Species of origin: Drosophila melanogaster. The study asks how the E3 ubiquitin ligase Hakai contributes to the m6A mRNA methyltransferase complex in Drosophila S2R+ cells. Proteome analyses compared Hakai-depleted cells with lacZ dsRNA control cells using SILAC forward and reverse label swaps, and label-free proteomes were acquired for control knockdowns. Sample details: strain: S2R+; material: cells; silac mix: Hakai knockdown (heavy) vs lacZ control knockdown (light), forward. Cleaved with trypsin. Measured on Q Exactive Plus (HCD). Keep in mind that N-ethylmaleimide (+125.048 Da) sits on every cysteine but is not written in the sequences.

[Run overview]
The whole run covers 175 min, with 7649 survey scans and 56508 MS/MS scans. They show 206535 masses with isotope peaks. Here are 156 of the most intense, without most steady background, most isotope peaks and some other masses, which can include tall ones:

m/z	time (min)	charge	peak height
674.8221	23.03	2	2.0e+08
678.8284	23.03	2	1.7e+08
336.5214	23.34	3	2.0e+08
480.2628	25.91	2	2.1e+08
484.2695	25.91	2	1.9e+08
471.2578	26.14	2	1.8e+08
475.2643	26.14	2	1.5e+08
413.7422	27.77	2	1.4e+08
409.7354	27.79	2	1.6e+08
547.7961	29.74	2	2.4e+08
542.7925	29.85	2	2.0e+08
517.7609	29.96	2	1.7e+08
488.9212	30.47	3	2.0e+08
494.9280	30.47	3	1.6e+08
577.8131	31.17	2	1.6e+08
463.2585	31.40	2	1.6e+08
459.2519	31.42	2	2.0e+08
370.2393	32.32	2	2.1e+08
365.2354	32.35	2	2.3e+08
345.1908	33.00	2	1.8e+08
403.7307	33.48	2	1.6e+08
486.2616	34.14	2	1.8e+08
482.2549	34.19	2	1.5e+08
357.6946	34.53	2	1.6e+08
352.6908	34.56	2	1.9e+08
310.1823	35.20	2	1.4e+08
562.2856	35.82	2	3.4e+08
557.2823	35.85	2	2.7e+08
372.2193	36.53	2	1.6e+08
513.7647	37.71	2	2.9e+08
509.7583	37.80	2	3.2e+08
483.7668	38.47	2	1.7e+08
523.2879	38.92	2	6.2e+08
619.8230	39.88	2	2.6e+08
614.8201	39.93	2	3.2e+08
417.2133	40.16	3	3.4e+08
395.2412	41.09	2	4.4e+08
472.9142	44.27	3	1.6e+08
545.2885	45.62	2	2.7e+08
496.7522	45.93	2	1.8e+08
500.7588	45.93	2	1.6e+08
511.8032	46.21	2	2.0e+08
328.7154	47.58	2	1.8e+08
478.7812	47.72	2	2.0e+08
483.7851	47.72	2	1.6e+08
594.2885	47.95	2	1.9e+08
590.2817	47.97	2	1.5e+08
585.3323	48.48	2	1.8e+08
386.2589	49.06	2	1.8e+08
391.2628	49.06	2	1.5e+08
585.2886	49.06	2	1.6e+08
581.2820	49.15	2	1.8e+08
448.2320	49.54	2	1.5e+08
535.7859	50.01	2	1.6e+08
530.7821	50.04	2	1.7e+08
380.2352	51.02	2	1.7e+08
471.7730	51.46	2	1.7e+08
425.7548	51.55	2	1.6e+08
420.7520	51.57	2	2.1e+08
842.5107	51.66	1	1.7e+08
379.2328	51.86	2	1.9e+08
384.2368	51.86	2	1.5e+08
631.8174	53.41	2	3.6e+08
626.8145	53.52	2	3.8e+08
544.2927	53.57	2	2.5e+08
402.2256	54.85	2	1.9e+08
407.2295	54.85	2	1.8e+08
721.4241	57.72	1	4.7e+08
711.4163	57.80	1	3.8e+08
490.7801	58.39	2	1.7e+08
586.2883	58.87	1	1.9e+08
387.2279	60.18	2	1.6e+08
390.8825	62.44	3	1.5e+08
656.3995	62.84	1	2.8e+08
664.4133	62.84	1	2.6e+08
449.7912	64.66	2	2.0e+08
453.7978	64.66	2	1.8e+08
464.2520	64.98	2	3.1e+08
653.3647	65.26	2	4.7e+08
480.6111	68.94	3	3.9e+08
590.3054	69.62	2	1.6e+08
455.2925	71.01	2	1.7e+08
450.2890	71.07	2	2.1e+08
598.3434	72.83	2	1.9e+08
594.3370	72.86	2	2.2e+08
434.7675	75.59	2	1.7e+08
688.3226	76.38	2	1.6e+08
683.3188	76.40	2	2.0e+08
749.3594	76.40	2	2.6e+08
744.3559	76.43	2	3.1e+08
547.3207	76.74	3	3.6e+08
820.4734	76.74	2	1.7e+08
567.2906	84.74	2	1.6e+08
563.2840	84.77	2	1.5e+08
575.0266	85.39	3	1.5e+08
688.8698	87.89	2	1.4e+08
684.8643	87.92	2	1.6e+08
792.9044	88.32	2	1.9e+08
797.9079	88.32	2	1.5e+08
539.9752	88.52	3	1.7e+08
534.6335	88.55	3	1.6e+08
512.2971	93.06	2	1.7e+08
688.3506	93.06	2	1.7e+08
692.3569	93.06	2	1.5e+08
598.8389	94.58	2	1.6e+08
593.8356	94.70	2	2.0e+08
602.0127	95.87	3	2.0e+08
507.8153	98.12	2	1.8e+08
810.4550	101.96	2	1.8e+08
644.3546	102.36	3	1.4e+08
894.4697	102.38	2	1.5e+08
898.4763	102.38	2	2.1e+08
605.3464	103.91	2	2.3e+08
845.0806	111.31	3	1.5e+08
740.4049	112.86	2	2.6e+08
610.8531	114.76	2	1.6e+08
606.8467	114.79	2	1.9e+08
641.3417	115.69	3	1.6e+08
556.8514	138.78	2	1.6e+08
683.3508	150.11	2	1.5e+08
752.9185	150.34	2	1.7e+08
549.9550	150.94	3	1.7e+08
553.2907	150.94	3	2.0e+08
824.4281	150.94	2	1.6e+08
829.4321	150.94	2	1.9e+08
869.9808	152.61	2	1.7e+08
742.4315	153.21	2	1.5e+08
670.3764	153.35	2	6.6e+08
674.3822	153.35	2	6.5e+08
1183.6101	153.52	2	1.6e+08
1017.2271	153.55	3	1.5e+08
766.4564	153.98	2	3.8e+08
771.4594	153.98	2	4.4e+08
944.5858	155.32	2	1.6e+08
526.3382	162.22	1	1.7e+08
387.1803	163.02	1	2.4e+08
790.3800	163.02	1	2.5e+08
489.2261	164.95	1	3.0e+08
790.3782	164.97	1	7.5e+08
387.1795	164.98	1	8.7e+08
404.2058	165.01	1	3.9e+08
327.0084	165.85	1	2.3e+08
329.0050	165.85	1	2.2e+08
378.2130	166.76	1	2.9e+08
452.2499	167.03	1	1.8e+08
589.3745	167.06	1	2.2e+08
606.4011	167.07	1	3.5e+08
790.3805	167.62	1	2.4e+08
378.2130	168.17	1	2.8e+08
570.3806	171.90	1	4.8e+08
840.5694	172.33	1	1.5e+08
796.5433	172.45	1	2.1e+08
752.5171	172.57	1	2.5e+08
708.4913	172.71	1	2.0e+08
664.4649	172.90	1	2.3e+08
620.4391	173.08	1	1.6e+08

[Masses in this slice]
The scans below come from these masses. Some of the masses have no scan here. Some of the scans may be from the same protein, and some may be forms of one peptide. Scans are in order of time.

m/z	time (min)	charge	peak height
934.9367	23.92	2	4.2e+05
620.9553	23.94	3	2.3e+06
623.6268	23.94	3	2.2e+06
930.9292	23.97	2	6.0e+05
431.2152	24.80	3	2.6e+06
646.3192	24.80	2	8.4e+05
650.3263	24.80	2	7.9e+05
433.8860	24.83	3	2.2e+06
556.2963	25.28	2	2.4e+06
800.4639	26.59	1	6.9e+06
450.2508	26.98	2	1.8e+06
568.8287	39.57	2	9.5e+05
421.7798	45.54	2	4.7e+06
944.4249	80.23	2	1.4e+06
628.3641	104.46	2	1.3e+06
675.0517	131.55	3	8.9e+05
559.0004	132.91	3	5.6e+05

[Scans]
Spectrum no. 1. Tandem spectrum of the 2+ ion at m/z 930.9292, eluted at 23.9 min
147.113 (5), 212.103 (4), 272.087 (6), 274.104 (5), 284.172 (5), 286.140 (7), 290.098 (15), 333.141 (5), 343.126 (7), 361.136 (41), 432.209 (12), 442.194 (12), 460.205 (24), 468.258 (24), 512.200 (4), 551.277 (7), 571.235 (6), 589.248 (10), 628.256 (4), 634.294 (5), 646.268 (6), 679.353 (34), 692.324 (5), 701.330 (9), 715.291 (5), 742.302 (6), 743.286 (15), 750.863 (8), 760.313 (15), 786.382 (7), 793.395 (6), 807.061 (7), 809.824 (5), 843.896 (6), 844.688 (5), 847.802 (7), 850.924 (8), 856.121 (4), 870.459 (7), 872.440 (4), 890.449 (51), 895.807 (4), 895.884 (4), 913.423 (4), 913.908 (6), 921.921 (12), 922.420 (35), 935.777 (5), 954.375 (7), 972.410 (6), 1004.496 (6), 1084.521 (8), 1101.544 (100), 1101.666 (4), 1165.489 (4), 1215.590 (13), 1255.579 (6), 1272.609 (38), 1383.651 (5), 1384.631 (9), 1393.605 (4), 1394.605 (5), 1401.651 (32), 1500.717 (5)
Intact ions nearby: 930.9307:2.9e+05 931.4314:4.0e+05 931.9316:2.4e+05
Best candidate: SSDAVEGNPNPNPNPSHK
Probability: 0.99
Other possibilities: none
Fragment assignments: 1101.54 y10 | 890.45 y8 | 361.14 b4 | 1272.61 y12 | 922.42 prec-NH3++ | 679.35 y6 | 1401.65 y13 | 460.21 b5 | 468.26 y4 | 760.31 b8 | 743.29 b8-NH3 | 290.10 b3 | 1215.59 y11 | 921.92 prec-H2O++ | 432.21 a5 | 442.19 b5-H2O | 589.25 b6 | 1384.63 y13-NH3 | 701.33 y13++ | 1084.52 y10-NH3 | 750.86 y14++ | 786.38 y15++ | 286.14 int DAV | 551.28 y10++ | 343.13 b4-H2O | 954.38 b10-NH3 | 1004.50 y9 | 646.27 b7 | 793.40 y7 | 272.09 b3-H2O | 843.90 y16++ | 742.30 b8-H2O | 571.24 b6-H2O | 1255.58 y12-NH3 | 147.11 y1 | 1500.72 y14 | 1394.61 b14 13C | 634.29 int PNPNPN | 333.14 a4 | 274.10 int SDA | 1383.65 y13-H2O | 692.32 y13-H2O++ | 284.17 y2 | 872.44 y8-H2O | 1393.61 b14 | 212.10 int NP | 628.26 b7-H2O

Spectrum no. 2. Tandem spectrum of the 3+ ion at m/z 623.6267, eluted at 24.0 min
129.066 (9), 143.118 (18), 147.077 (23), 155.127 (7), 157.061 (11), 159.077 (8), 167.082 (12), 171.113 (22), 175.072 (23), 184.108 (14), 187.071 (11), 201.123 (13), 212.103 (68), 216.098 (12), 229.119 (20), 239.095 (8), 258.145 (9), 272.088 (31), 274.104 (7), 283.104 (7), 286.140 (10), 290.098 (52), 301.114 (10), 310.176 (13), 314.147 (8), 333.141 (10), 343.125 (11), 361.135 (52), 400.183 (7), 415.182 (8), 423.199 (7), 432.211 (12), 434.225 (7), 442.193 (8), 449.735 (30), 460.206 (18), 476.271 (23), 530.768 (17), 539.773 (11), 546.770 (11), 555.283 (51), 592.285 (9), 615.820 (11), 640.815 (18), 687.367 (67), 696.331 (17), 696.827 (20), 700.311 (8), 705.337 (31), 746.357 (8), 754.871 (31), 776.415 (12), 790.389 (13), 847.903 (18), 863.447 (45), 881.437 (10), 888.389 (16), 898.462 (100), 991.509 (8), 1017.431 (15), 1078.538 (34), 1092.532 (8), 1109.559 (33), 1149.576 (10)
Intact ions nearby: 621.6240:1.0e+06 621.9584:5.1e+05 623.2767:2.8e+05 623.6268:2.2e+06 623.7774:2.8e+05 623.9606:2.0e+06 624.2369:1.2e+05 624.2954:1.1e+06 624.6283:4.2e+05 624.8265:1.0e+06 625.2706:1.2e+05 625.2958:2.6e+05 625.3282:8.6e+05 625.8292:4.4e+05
Compared with scan 1, the neutral mass is about 8.01 Da heavier. The peaks in common include scan 1's b3, b4 and b5. Shifted by that mass: that scan's y1 to 155.13, y4 to 476.27, y6 to 687.37, y8 to 898.46, y10 to 1109.56.
Best candidate: SSDAVEGNPNPNPNPSHK[Label:13C(6)15N(2)]
Probability: 0.99
Other possibilities: none
Fragment assignments: 898.46 y8 | 212.10 int NP | 687.37 y6 | 361.14 b4 | 290.10 b3 | 555.28 y10++ | 1109.56 y10 | 272.09 b3-H2O | 754.87 y14++ | 705.34 y13++ | 449.74 y8++ | 476.27 y4 | 175.07 b2 | 147.08 a2 | 171.11 int AV | 229.12 int VE | 696.83 y13-NH3++ | 143.12 int AV-CO | 847.90 y16++ | 460.21 b5 | 640.82 y12++ | 696.33 y13-H2O++ | 184.11 int NP-CO | 201.12 int VE-CO | 790.39 y15++ | 432.21 a5 | 343.13 b4-H2O | 546.77 y10-NH3++ | 187.07 int DA | 157.06 b2-H2O | 881.44 y8-NH3 | 286.14 int DAV | 333.14 a4 | 301.11 int EGN | 159.08 int DA-CO | 746.36 y14-NH3++ | 442.19 b5-H2O | 415.18 int DAVE | 1092.53 y10-NH3 | 400.18 int VEGN | 283.10 int EGN-H2O | 274.10 int SDA | 423.20 int NPNP | 155.13 y1

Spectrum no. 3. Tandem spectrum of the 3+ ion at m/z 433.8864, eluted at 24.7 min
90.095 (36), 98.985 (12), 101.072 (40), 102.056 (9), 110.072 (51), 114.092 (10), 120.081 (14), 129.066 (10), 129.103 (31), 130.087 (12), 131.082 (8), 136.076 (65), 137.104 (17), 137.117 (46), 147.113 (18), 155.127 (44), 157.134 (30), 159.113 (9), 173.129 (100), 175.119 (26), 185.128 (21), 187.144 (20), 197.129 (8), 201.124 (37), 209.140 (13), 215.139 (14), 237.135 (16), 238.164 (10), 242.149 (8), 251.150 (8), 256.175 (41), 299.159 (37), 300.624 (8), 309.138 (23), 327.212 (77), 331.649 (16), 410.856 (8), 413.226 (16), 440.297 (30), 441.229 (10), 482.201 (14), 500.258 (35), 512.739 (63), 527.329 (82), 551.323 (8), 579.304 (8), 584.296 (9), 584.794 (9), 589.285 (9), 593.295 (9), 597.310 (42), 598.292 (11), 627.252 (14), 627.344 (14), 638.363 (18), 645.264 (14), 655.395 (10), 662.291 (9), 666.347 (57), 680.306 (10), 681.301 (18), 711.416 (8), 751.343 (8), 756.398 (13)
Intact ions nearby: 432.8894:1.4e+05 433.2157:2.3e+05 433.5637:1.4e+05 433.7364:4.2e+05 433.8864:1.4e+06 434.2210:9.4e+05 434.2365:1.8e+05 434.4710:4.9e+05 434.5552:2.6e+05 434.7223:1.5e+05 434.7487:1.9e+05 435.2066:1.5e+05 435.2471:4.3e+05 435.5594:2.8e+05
Best candidate: NEHTYQSLATK[Label:13C(6)15N(2)]
Probability: 0.99
Other possibilities: none
Fragment assignments: 527.33 y5 | 327.21 y3 | 136.08 imm. Y | 110.07 imm. H | 137.12 y1-H2O | 155.13 y1 | 256.18 y2 | 101.07 imm. Q | 440.30 y4 | 638.36 y6-NH3 | 645.26 b5 | 482.20 b4 | 627.25 b5-H2O | 238.16 y2-H2O | 102.06 imm. E | 584.79 y10-NH3++ | 584.30 y10-H2O++

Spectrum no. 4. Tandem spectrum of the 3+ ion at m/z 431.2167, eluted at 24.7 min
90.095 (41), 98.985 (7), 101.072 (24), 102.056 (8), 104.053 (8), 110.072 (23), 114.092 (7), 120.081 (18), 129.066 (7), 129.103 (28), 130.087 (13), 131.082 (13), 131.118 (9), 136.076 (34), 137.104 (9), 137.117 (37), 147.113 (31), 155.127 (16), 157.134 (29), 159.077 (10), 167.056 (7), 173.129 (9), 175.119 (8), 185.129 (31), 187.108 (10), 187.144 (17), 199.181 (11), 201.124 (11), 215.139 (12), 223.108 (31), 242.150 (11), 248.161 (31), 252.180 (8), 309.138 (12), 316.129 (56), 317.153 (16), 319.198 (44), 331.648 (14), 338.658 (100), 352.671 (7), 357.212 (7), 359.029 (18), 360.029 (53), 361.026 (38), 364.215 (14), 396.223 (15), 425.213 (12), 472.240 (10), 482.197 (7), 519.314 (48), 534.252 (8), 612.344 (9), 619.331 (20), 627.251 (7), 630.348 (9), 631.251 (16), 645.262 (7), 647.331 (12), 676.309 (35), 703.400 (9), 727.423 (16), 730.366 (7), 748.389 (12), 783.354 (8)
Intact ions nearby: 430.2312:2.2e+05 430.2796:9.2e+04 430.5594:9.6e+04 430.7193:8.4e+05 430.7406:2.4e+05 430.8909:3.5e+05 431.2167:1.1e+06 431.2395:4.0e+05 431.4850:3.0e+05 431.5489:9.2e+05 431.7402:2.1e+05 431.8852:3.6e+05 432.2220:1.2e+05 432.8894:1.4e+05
Against scan 3, the neutral mass is about 8.01 Da lighter. Recurring here: that scan's b4 and b5. Shifted by that mass: that scan's y1 to 147.11, y2 to 248.16, y3 to 319.20, y5 to 519.31.
Best candidate: NEHTYQSLATK
Probability: 0.99
Other possibilities: none
Fragment assignments: 519.31 y5 | 319.20 y3 | 136.08 imm. Y | 147.11 y1 | 248.16 y2 | 129.10 y1-H2O | 101.07 imm. Q | 110.07 imm. H | 130.09 y1-NH3 | 425.21 prec-H2O+++ | 630.35 y6-NH3 | 102.06 imm. E | 627.25 b5-H2O | 645.26 b5 | 482.20 b4

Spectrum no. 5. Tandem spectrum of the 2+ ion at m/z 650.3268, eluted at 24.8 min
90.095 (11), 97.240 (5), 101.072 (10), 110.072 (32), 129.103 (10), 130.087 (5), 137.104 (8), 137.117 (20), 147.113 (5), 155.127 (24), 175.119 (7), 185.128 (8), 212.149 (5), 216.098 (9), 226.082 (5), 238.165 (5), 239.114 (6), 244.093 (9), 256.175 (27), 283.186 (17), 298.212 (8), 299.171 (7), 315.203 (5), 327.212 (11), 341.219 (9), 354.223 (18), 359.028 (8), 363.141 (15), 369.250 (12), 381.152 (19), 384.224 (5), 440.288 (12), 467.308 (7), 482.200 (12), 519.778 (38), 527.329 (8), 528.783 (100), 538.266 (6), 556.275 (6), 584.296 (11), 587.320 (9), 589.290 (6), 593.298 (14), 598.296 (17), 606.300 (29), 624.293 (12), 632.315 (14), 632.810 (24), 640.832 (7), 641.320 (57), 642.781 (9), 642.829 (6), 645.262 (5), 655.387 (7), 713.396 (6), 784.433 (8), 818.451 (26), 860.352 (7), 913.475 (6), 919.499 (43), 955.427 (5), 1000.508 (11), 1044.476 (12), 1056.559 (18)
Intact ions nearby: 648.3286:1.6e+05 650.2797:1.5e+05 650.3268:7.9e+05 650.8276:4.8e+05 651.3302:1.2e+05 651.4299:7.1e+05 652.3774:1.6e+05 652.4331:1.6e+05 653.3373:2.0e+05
Same neutral mass as scan 3, at another charge and at about the same time. Shared peaks include that scan's b4, b5, y1, y2, y3 and y5.
Best candidate: NEHTYQSLATK[Label:13C(6)15N(2)]
Probability: 0.99
Other possibilities: none
Fragment assignments: 528.78 y9++ | 641.32 prec-H2O++ | 919.50 y8 | 519.78 y9-H2O++ | 110.07 imm. H | 256.18 y2 | 818.45 y7 | 155.13 y1 | 137.12 y1-H2O | 381.15 b3 | 1056.56 y9 | 363.14 b3-H2O | 593.30 y10++ | 1044.48 b9 | 482.20 b4 | 584.30 y10-H2O++ | 327.21 y3 | 101.07 imm. Q | 216.10 a2 | 244.09 b2 | 185.13 int LA | 527.33 y5 | 860.35 b7 | 655.39 y6 | 239.11 int HT | 238.17 y2-H2O | 955.43 b8-H2O | 645.26 b5 | 226.08 b2-H2O

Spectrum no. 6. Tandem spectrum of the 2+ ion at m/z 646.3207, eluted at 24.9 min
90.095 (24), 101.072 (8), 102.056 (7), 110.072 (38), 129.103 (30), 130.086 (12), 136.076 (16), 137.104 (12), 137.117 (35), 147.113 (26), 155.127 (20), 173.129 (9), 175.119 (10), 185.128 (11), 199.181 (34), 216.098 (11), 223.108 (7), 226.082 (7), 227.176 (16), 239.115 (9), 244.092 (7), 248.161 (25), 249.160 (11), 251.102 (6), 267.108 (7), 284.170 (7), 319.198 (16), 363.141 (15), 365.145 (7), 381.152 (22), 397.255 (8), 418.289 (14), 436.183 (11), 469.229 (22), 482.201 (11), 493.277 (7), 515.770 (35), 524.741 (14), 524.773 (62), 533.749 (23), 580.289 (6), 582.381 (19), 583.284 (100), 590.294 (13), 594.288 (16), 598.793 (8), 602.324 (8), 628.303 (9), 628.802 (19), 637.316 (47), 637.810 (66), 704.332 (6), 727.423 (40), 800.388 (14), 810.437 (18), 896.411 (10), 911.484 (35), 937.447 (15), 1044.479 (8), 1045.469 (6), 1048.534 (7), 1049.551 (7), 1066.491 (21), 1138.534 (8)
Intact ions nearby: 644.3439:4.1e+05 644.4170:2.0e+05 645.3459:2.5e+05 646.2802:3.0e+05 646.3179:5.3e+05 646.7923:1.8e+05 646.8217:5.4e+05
The same neutral mass as scan 4, in a different charge state and at about the same time. The peaks in common include scan 4's b4, y1, y2 and y3.
Best candidate: NEHTYQSLATK
Probability: 0.99
Other possibilities: none
Fragment assignments: 637.81 prec-NH3++ | 524.77 y9++ | 637.32 prec-H2O++ | 110.07 imm. H | 911.48 y8 | 515.77 y9-H2O++ | 129.10 y1-H2O | 147.11 y1 | 248.16 y2 | 381.15 b3 | 810.44 y7 | 319.20 y3 | 136.08 imm. Y | 363.14 b3-H2O | 130.09 y1-NH3 | 185.13 int LA | 482.20 b4 | 216.10 a2 | 239.12 int HT | 101.07 imm. Q | 1044.48 b9 | 244.09 b2 | 102.06 imm. E | 267.11 int EH | 226.08 b2-H2O | 580.29 y10-H2O++

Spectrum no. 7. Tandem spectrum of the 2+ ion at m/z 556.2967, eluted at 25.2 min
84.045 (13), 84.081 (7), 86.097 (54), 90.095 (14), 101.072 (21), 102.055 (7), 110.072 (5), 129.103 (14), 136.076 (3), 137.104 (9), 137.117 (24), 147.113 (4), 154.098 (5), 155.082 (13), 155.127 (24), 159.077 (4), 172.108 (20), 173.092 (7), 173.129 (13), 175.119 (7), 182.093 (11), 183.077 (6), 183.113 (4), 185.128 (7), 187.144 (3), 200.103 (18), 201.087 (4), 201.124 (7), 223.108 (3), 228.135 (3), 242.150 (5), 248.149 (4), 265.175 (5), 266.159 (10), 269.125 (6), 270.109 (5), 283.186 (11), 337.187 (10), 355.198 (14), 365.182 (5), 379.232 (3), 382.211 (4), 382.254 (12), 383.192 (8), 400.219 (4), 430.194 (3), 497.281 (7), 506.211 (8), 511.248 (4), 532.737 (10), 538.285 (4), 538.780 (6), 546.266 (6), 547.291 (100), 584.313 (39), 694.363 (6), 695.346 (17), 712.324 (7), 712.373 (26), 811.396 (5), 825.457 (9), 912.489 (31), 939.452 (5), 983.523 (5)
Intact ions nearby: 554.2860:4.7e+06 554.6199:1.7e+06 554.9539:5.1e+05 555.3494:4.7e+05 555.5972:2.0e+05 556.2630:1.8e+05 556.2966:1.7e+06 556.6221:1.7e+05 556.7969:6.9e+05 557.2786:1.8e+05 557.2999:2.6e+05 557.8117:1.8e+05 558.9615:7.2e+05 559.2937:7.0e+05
Best candidate: QASLQSDVQK[Label:13C(6)15N(2)]
Probability: 0.99
Other possibilities: none
Fragment assignments: 547.29 prec-H2O++ | 86.10 imm. L/I | 584.31 y5 | 912.49 y8 | 712.37 y6 | 137.12 y1-H2O | 155.13 y1 | 101.07 a1 | 172.11 a2 | 200.10 b2 | 695.35 y6-NH3 | 84.05 imm. Q-NH3 | 173.13 int SL-CO | 382.25 y3 | 283.19 y2 | 182.09 b2-H2O | 266.16 y2-NH3 | 825.46 y7 | 383.19 b4-NH3 | 201.12 int SL | 712.32 b7-H2O | 497.28 y4 | 269.13 b3-H2O | 183.08 b2-NH3 | 694.36 y6-H2O | 983.52 y9 | 265.18 y2-H2O | 811.40 b8-H2O | 270.11 b3-NH3 | 242.15 int LQ | 939.45 b9-H2O | 400.22 b4 | 382.21 b4-H2O | 183.11 int SL-H2O | 159.08 int AS | 511.25 b5-NH3 | 228.14 int VQ | 430.19 int QSDV

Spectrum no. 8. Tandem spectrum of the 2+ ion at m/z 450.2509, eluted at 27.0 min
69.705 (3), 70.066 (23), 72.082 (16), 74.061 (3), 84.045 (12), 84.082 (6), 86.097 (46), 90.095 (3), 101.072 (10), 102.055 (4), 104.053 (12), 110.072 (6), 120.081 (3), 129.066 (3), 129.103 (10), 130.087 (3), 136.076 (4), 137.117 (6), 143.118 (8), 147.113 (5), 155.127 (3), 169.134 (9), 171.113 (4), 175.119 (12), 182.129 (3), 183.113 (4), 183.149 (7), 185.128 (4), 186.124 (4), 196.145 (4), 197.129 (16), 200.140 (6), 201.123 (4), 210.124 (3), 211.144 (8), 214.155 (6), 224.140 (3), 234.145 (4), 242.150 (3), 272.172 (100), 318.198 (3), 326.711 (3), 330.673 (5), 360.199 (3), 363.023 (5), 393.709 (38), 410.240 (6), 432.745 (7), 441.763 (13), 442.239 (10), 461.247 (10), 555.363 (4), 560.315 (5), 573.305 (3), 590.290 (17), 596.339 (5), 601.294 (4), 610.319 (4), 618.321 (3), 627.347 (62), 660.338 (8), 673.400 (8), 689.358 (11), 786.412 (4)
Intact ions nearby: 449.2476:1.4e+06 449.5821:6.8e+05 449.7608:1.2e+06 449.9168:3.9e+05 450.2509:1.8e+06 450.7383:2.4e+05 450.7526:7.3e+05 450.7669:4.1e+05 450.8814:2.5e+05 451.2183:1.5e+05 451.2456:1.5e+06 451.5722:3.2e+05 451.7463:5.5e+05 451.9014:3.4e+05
Best candidate: LPVSEAQR
Probability: 0.95
Other possibilities: none
Fragment assignments: 86.10 imm. L/I | 393.71 y7++ | 70.07 imm. P | 590.29 y5 | 72.08 imm. V | 175.12 y1 | 84.05 imm. E-H2O | 689.36 y6 | 101.07 imm. Q | 211.14 b2 | 183.15 a2 | 786.41 y7 | 102.06 imm. E

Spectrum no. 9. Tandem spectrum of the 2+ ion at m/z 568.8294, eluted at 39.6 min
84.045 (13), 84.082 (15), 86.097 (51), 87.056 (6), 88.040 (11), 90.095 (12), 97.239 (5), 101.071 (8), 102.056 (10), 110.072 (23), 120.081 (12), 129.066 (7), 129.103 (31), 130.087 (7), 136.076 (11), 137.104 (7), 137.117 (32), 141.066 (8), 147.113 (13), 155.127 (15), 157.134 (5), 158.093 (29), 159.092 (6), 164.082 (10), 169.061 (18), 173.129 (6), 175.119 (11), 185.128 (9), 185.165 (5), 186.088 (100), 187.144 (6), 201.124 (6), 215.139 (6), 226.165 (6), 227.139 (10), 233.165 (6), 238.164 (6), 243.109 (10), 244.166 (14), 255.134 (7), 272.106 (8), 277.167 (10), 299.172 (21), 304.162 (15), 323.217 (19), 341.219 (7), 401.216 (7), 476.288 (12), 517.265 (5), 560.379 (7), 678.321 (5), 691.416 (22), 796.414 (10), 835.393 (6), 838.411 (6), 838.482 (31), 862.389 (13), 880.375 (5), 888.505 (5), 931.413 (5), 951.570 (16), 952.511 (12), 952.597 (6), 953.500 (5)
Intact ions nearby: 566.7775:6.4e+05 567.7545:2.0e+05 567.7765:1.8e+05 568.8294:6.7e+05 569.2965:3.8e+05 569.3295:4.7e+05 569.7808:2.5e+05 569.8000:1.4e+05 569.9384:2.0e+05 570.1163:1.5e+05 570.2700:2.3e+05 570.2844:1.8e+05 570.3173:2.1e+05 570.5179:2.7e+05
Best candidate: GQLFMTK[Label:13C(6)15N(2)]PAK[Label:13C(6)15N(2)]
Probability: 0.99
Other possibilities: none
Fragment assignments: 186.09 b2 | 86.10 imm. L/I | 137.12 y1-H2O | 838.48 y7 | 158.09 a2 | 691.42 y6 | 299.17 b3 | 323.22 y3 | 169.06 b2-NH3 | 951.57 y8 | 155.13 y1 | 84.05 imm. Q-NH3 | 120.08 imm. F | 476.29 y8++ | 101.07 imm. Q | 560.38 y5 | 226.17 y2 | 238.16 int TK[Label:13C(6)15N(2)]

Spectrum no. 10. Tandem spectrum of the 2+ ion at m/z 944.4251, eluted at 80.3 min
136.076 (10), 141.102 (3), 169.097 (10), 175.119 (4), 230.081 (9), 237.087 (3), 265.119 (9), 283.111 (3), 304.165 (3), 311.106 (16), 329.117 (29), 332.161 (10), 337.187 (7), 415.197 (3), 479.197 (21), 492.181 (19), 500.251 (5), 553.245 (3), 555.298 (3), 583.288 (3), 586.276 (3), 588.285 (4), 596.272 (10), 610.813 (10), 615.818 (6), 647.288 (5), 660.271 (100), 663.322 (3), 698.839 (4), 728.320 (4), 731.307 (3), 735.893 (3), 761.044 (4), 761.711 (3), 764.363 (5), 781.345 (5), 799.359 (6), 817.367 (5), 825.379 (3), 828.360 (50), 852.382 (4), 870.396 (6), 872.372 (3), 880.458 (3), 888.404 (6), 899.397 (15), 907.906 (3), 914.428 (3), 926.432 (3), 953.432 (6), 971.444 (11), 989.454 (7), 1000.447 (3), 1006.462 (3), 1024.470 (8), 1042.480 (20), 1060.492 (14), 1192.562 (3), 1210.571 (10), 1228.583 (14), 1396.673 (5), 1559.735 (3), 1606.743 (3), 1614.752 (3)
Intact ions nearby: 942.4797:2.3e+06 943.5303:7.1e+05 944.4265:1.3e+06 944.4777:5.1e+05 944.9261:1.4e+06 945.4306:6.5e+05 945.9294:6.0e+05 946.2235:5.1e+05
Best candidate: VGASDAGSTAATAPAPAYM[Oxidation]Y
Probability: 0.90
Other possibilities: none
Fragment assignments: 660.27 y5 | 828.36 y7 | 329.12 y2 | 479.20 int PAYM[Oxidation] | 1042.48 b13-H2O | 492.18 y3 | 311.11 y2-H2O | 899.40 y8 | 1228.58 b15 | 1060.49 b13 | 971.44 b12-H2O | 136.08 imm. Y | 169.10 int AP | 596.27 y5-CH4SO | 332.16 int PAY | 1210.57 b15-H2O | 265.12 y2-CH4SO | 337.19 int APAP | 989.45 b12 | 870.40 b11-H2O | 888.40 b11 | 799.36 b10-H2O | 764.36 y7-CH4SO | 1396.67 b17 | 647.29 int PAPAYM[Oxidation] | 500.25 int PAPAY | 817.37 b10 | 728.32 b9-H2O | 1000.45 y9 | 731.31 y6 | 141.10 int AP-CO | 1559.74 b18

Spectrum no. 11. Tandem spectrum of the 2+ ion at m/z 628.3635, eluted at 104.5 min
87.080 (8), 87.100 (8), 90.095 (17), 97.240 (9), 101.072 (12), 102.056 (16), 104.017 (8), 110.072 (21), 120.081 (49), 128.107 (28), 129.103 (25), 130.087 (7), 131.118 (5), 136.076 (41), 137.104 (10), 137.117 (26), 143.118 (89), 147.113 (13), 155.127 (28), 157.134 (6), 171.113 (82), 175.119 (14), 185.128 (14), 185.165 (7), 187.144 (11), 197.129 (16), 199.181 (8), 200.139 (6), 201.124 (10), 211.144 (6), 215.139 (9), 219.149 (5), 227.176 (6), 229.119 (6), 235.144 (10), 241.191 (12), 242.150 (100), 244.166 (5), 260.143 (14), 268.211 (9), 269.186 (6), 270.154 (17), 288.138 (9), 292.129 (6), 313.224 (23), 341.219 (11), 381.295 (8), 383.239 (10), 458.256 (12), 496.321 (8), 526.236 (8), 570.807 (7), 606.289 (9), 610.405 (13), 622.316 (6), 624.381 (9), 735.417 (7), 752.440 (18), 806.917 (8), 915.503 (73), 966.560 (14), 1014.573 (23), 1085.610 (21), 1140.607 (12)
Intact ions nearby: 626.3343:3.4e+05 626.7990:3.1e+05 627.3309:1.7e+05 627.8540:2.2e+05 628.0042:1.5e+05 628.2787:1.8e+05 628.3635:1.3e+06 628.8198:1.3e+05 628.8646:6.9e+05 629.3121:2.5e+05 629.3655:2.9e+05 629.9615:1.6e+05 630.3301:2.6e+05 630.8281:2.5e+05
Best candidate: GLAVYQQLLDK[Label:13C(6)15N(2)]
Probability: 0.99
Other possibilities: none
Fragment assignments: 242.15 b3 | 143.12 a2 | 171.11 b2 | 915.50 y7 | 136.08 imm. Y | 155.13 y1 | 137.12 y1-H2O | 1014.57 y8 | 313.22 a4 | 1085.61 y9 | 752.44 y6 | 270.15 y2 | 185.13 int LA | 101.07 imm. Q | 458.26 y7++ | 341.22 b4 | 201.12 int LD-CO | 383.24 y3 | 624.38 y5 | 496.32 y4 | 199.18 int LL-CO | 735.42 y6-NH3 | 227.18 int LL | 292.13 int YQ | 229.12 int LD | 157.13 int LA-CO

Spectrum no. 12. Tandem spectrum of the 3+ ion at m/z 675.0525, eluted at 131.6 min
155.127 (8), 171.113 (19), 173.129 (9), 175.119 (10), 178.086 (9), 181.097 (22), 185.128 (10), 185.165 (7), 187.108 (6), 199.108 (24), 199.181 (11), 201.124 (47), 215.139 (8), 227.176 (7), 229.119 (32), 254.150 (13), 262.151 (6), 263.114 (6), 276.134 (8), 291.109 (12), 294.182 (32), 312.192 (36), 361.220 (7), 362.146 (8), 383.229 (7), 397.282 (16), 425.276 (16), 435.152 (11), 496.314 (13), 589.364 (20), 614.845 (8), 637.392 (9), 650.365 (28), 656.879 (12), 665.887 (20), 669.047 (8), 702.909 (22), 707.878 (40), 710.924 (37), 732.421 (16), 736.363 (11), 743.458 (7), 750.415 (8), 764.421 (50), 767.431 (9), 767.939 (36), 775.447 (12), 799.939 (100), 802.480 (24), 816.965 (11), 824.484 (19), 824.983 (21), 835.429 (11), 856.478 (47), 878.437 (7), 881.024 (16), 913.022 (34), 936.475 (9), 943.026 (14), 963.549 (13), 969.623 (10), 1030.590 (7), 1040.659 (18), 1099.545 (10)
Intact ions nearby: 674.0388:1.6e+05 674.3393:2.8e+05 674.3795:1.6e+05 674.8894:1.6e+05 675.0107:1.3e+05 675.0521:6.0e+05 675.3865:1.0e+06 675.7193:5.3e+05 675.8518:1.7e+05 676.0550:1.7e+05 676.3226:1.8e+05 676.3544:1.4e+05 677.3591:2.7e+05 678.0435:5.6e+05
Best candidate: PTLIALDASLSM[Oxidation]LRPVPGR
Probability: 0.98
Other possibilities: none
Fragment assignments: 799.94 y15++ | 764.42 y14++ | 856.48 y16++ | 201.12 int SL | 707.88 y13++ | 312.19 b3 | 767.94 y15-CH4SO++ | 913.02 y17++ | 294.18 b3-H2O | 229.12 int LD | 650.37 y12++ | 199.11 b2 | 181.10 b2-H2O | 824.98 y16-CH4SO++ 13C | 171.11 a2 | 824.48 y16-CH4SO++ | 732.42 y14-CH4SO++ | 397.28 a4 | 425.28 b4 | 881.02 y17-CH4SO++ | 963.55 y18++ | 496.31 b5 | 254.15 int VPG | 199.18 int LI-CO | 185.13 int IA | 175.12 y1 | 173.13 int SL-CO | 215.14 int TL | 669.05 prec-H2O+++ | 614.85 y11++ | 227.18 int LI

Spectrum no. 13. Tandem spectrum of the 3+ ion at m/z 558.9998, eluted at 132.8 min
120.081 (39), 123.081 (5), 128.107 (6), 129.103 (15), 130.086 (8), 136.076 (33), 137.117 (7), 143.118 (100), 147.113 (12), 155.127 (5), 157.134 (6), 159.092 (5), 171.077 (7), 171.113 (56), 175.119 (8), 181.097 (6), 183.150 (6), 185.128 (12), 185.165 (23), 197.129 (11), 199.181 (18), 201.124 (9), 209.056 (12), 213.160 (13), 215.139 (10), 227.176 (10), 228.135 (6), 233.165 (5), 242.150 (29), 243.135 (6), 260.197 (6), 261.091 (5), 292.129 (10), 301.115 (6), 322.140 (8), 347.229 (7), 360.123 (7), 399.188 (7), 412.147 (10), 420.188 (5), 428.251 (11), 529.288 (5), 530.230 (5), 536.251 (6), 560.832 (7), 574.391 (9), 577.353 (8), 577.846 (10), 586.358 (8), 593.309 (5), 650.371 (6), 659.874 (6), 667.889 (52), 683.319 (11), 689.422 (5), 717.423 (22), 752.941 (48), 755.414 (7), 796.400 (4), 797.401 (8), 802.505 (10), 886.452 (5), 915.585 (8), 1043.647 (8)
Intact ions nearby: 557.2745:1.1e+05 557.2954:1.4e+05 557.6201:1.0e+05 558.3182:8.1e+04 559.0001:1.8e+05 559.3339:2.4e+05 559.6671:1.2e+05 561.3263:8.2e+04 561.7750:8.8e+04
Compared with scan 11, the neutral mass is about 419.27 Da heavier. The peaks in common include that scan's b2 and b3. Shifted by that mass: that scan's y1 to 574.39 (y5 here), y2 to 689.42 (y6 here), y3 to 802.51 (y7 here), y4 to 915.59 (y8 here), y5 to 1043.65 (y9 here).
Best candidate: GLAVYQQLLDKVSLK
Probability: 0.99
Other possibilities: none
Fragment assignments: 143.12 a2 | 171.11 b2 | 667.89 y11++ | 752.94 y13++ | 136.08 imm. Y | 242.15 b3 | 717.42 y12++ | 199.18 int LL-CO | 129.10 y1-H2O | 147.11 y1 | 185.13 int LA | 215.14 y4-NH3++ | 802.51 y7 | 292.13 int YQ | 577.85 y10-NH3++ | 227.18 int LL | 201.12 int SL | 574.39 y5 | 577.35 y10-H2O++ | 130.09 y1-NH3 | 1043.65 y9 | 915.59 y8 | 586.36 y10++ | 347.23 y3 | 157.13 int LA-CO | 260.20 y2 | 689.42 y6 | 420.19 int YQQ

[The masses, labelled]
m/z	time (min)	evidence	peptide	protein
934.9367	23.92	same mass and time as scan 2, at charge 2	SSDAVEGNPNPNPNPSHK[Label:13C(6)15N(2)]	IntS14
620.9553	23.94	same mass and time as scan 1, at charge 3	SSDAVEGNPNPNPNPSHK	IntS14
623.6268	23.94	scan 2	SSDAVEGNPNPNPNPSHK[Label:13C(6)15N(2)]	IntS14
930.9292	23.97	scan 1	SSDAVEGNPNPNPNPSHK	IntS14
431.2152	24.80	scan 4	NEHTYQSLATK	IntS14
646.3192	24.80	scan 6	NEHTYQSLATK	IntS14
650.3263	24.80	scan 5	NEHTYQSLATK[Label:13C(6)15N(2)]	IntS14
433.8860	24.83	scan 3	NEHTYQSLATK[Label:13C(6)15N(2)]	IntS14
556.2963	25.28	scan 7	QASLQSDVQK[Label:13C(6)15N(2)]	IntS14
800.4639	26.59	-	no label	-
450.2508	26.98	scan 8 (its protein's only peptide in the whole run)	LPVSEAQR	shop (rests on one peptide)
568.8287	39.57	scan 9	GQLFMTK[Label:13C(6)15N(2)]PAK[Label:13C(6)15N(2)]	IntS14
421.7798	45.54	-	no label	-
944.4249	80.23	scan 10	VGASDAGSTAATAPAPAYM[Oxidation]Y	IntS14
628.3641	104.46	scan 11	GLAVYQQLLDK[Label:13C(6)15N(2)]	IntS14
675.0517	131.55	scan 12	PTLIALDASLSM[Oxidation]LRPVPGR	IntS14
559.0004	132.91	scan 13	GLAVYQQLLDKVSLK	IntS14

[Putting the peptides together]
- Scans 1, 2, 3, 4, 5, 6, 7, 9, 10, 11, 12 and 13: 8 peptides of Integrator complex subunit 14 (IntS14, Q9VPY0). These scans cover residues 2-31, 166-208, 472-481 and 568-587 of its 587 residues.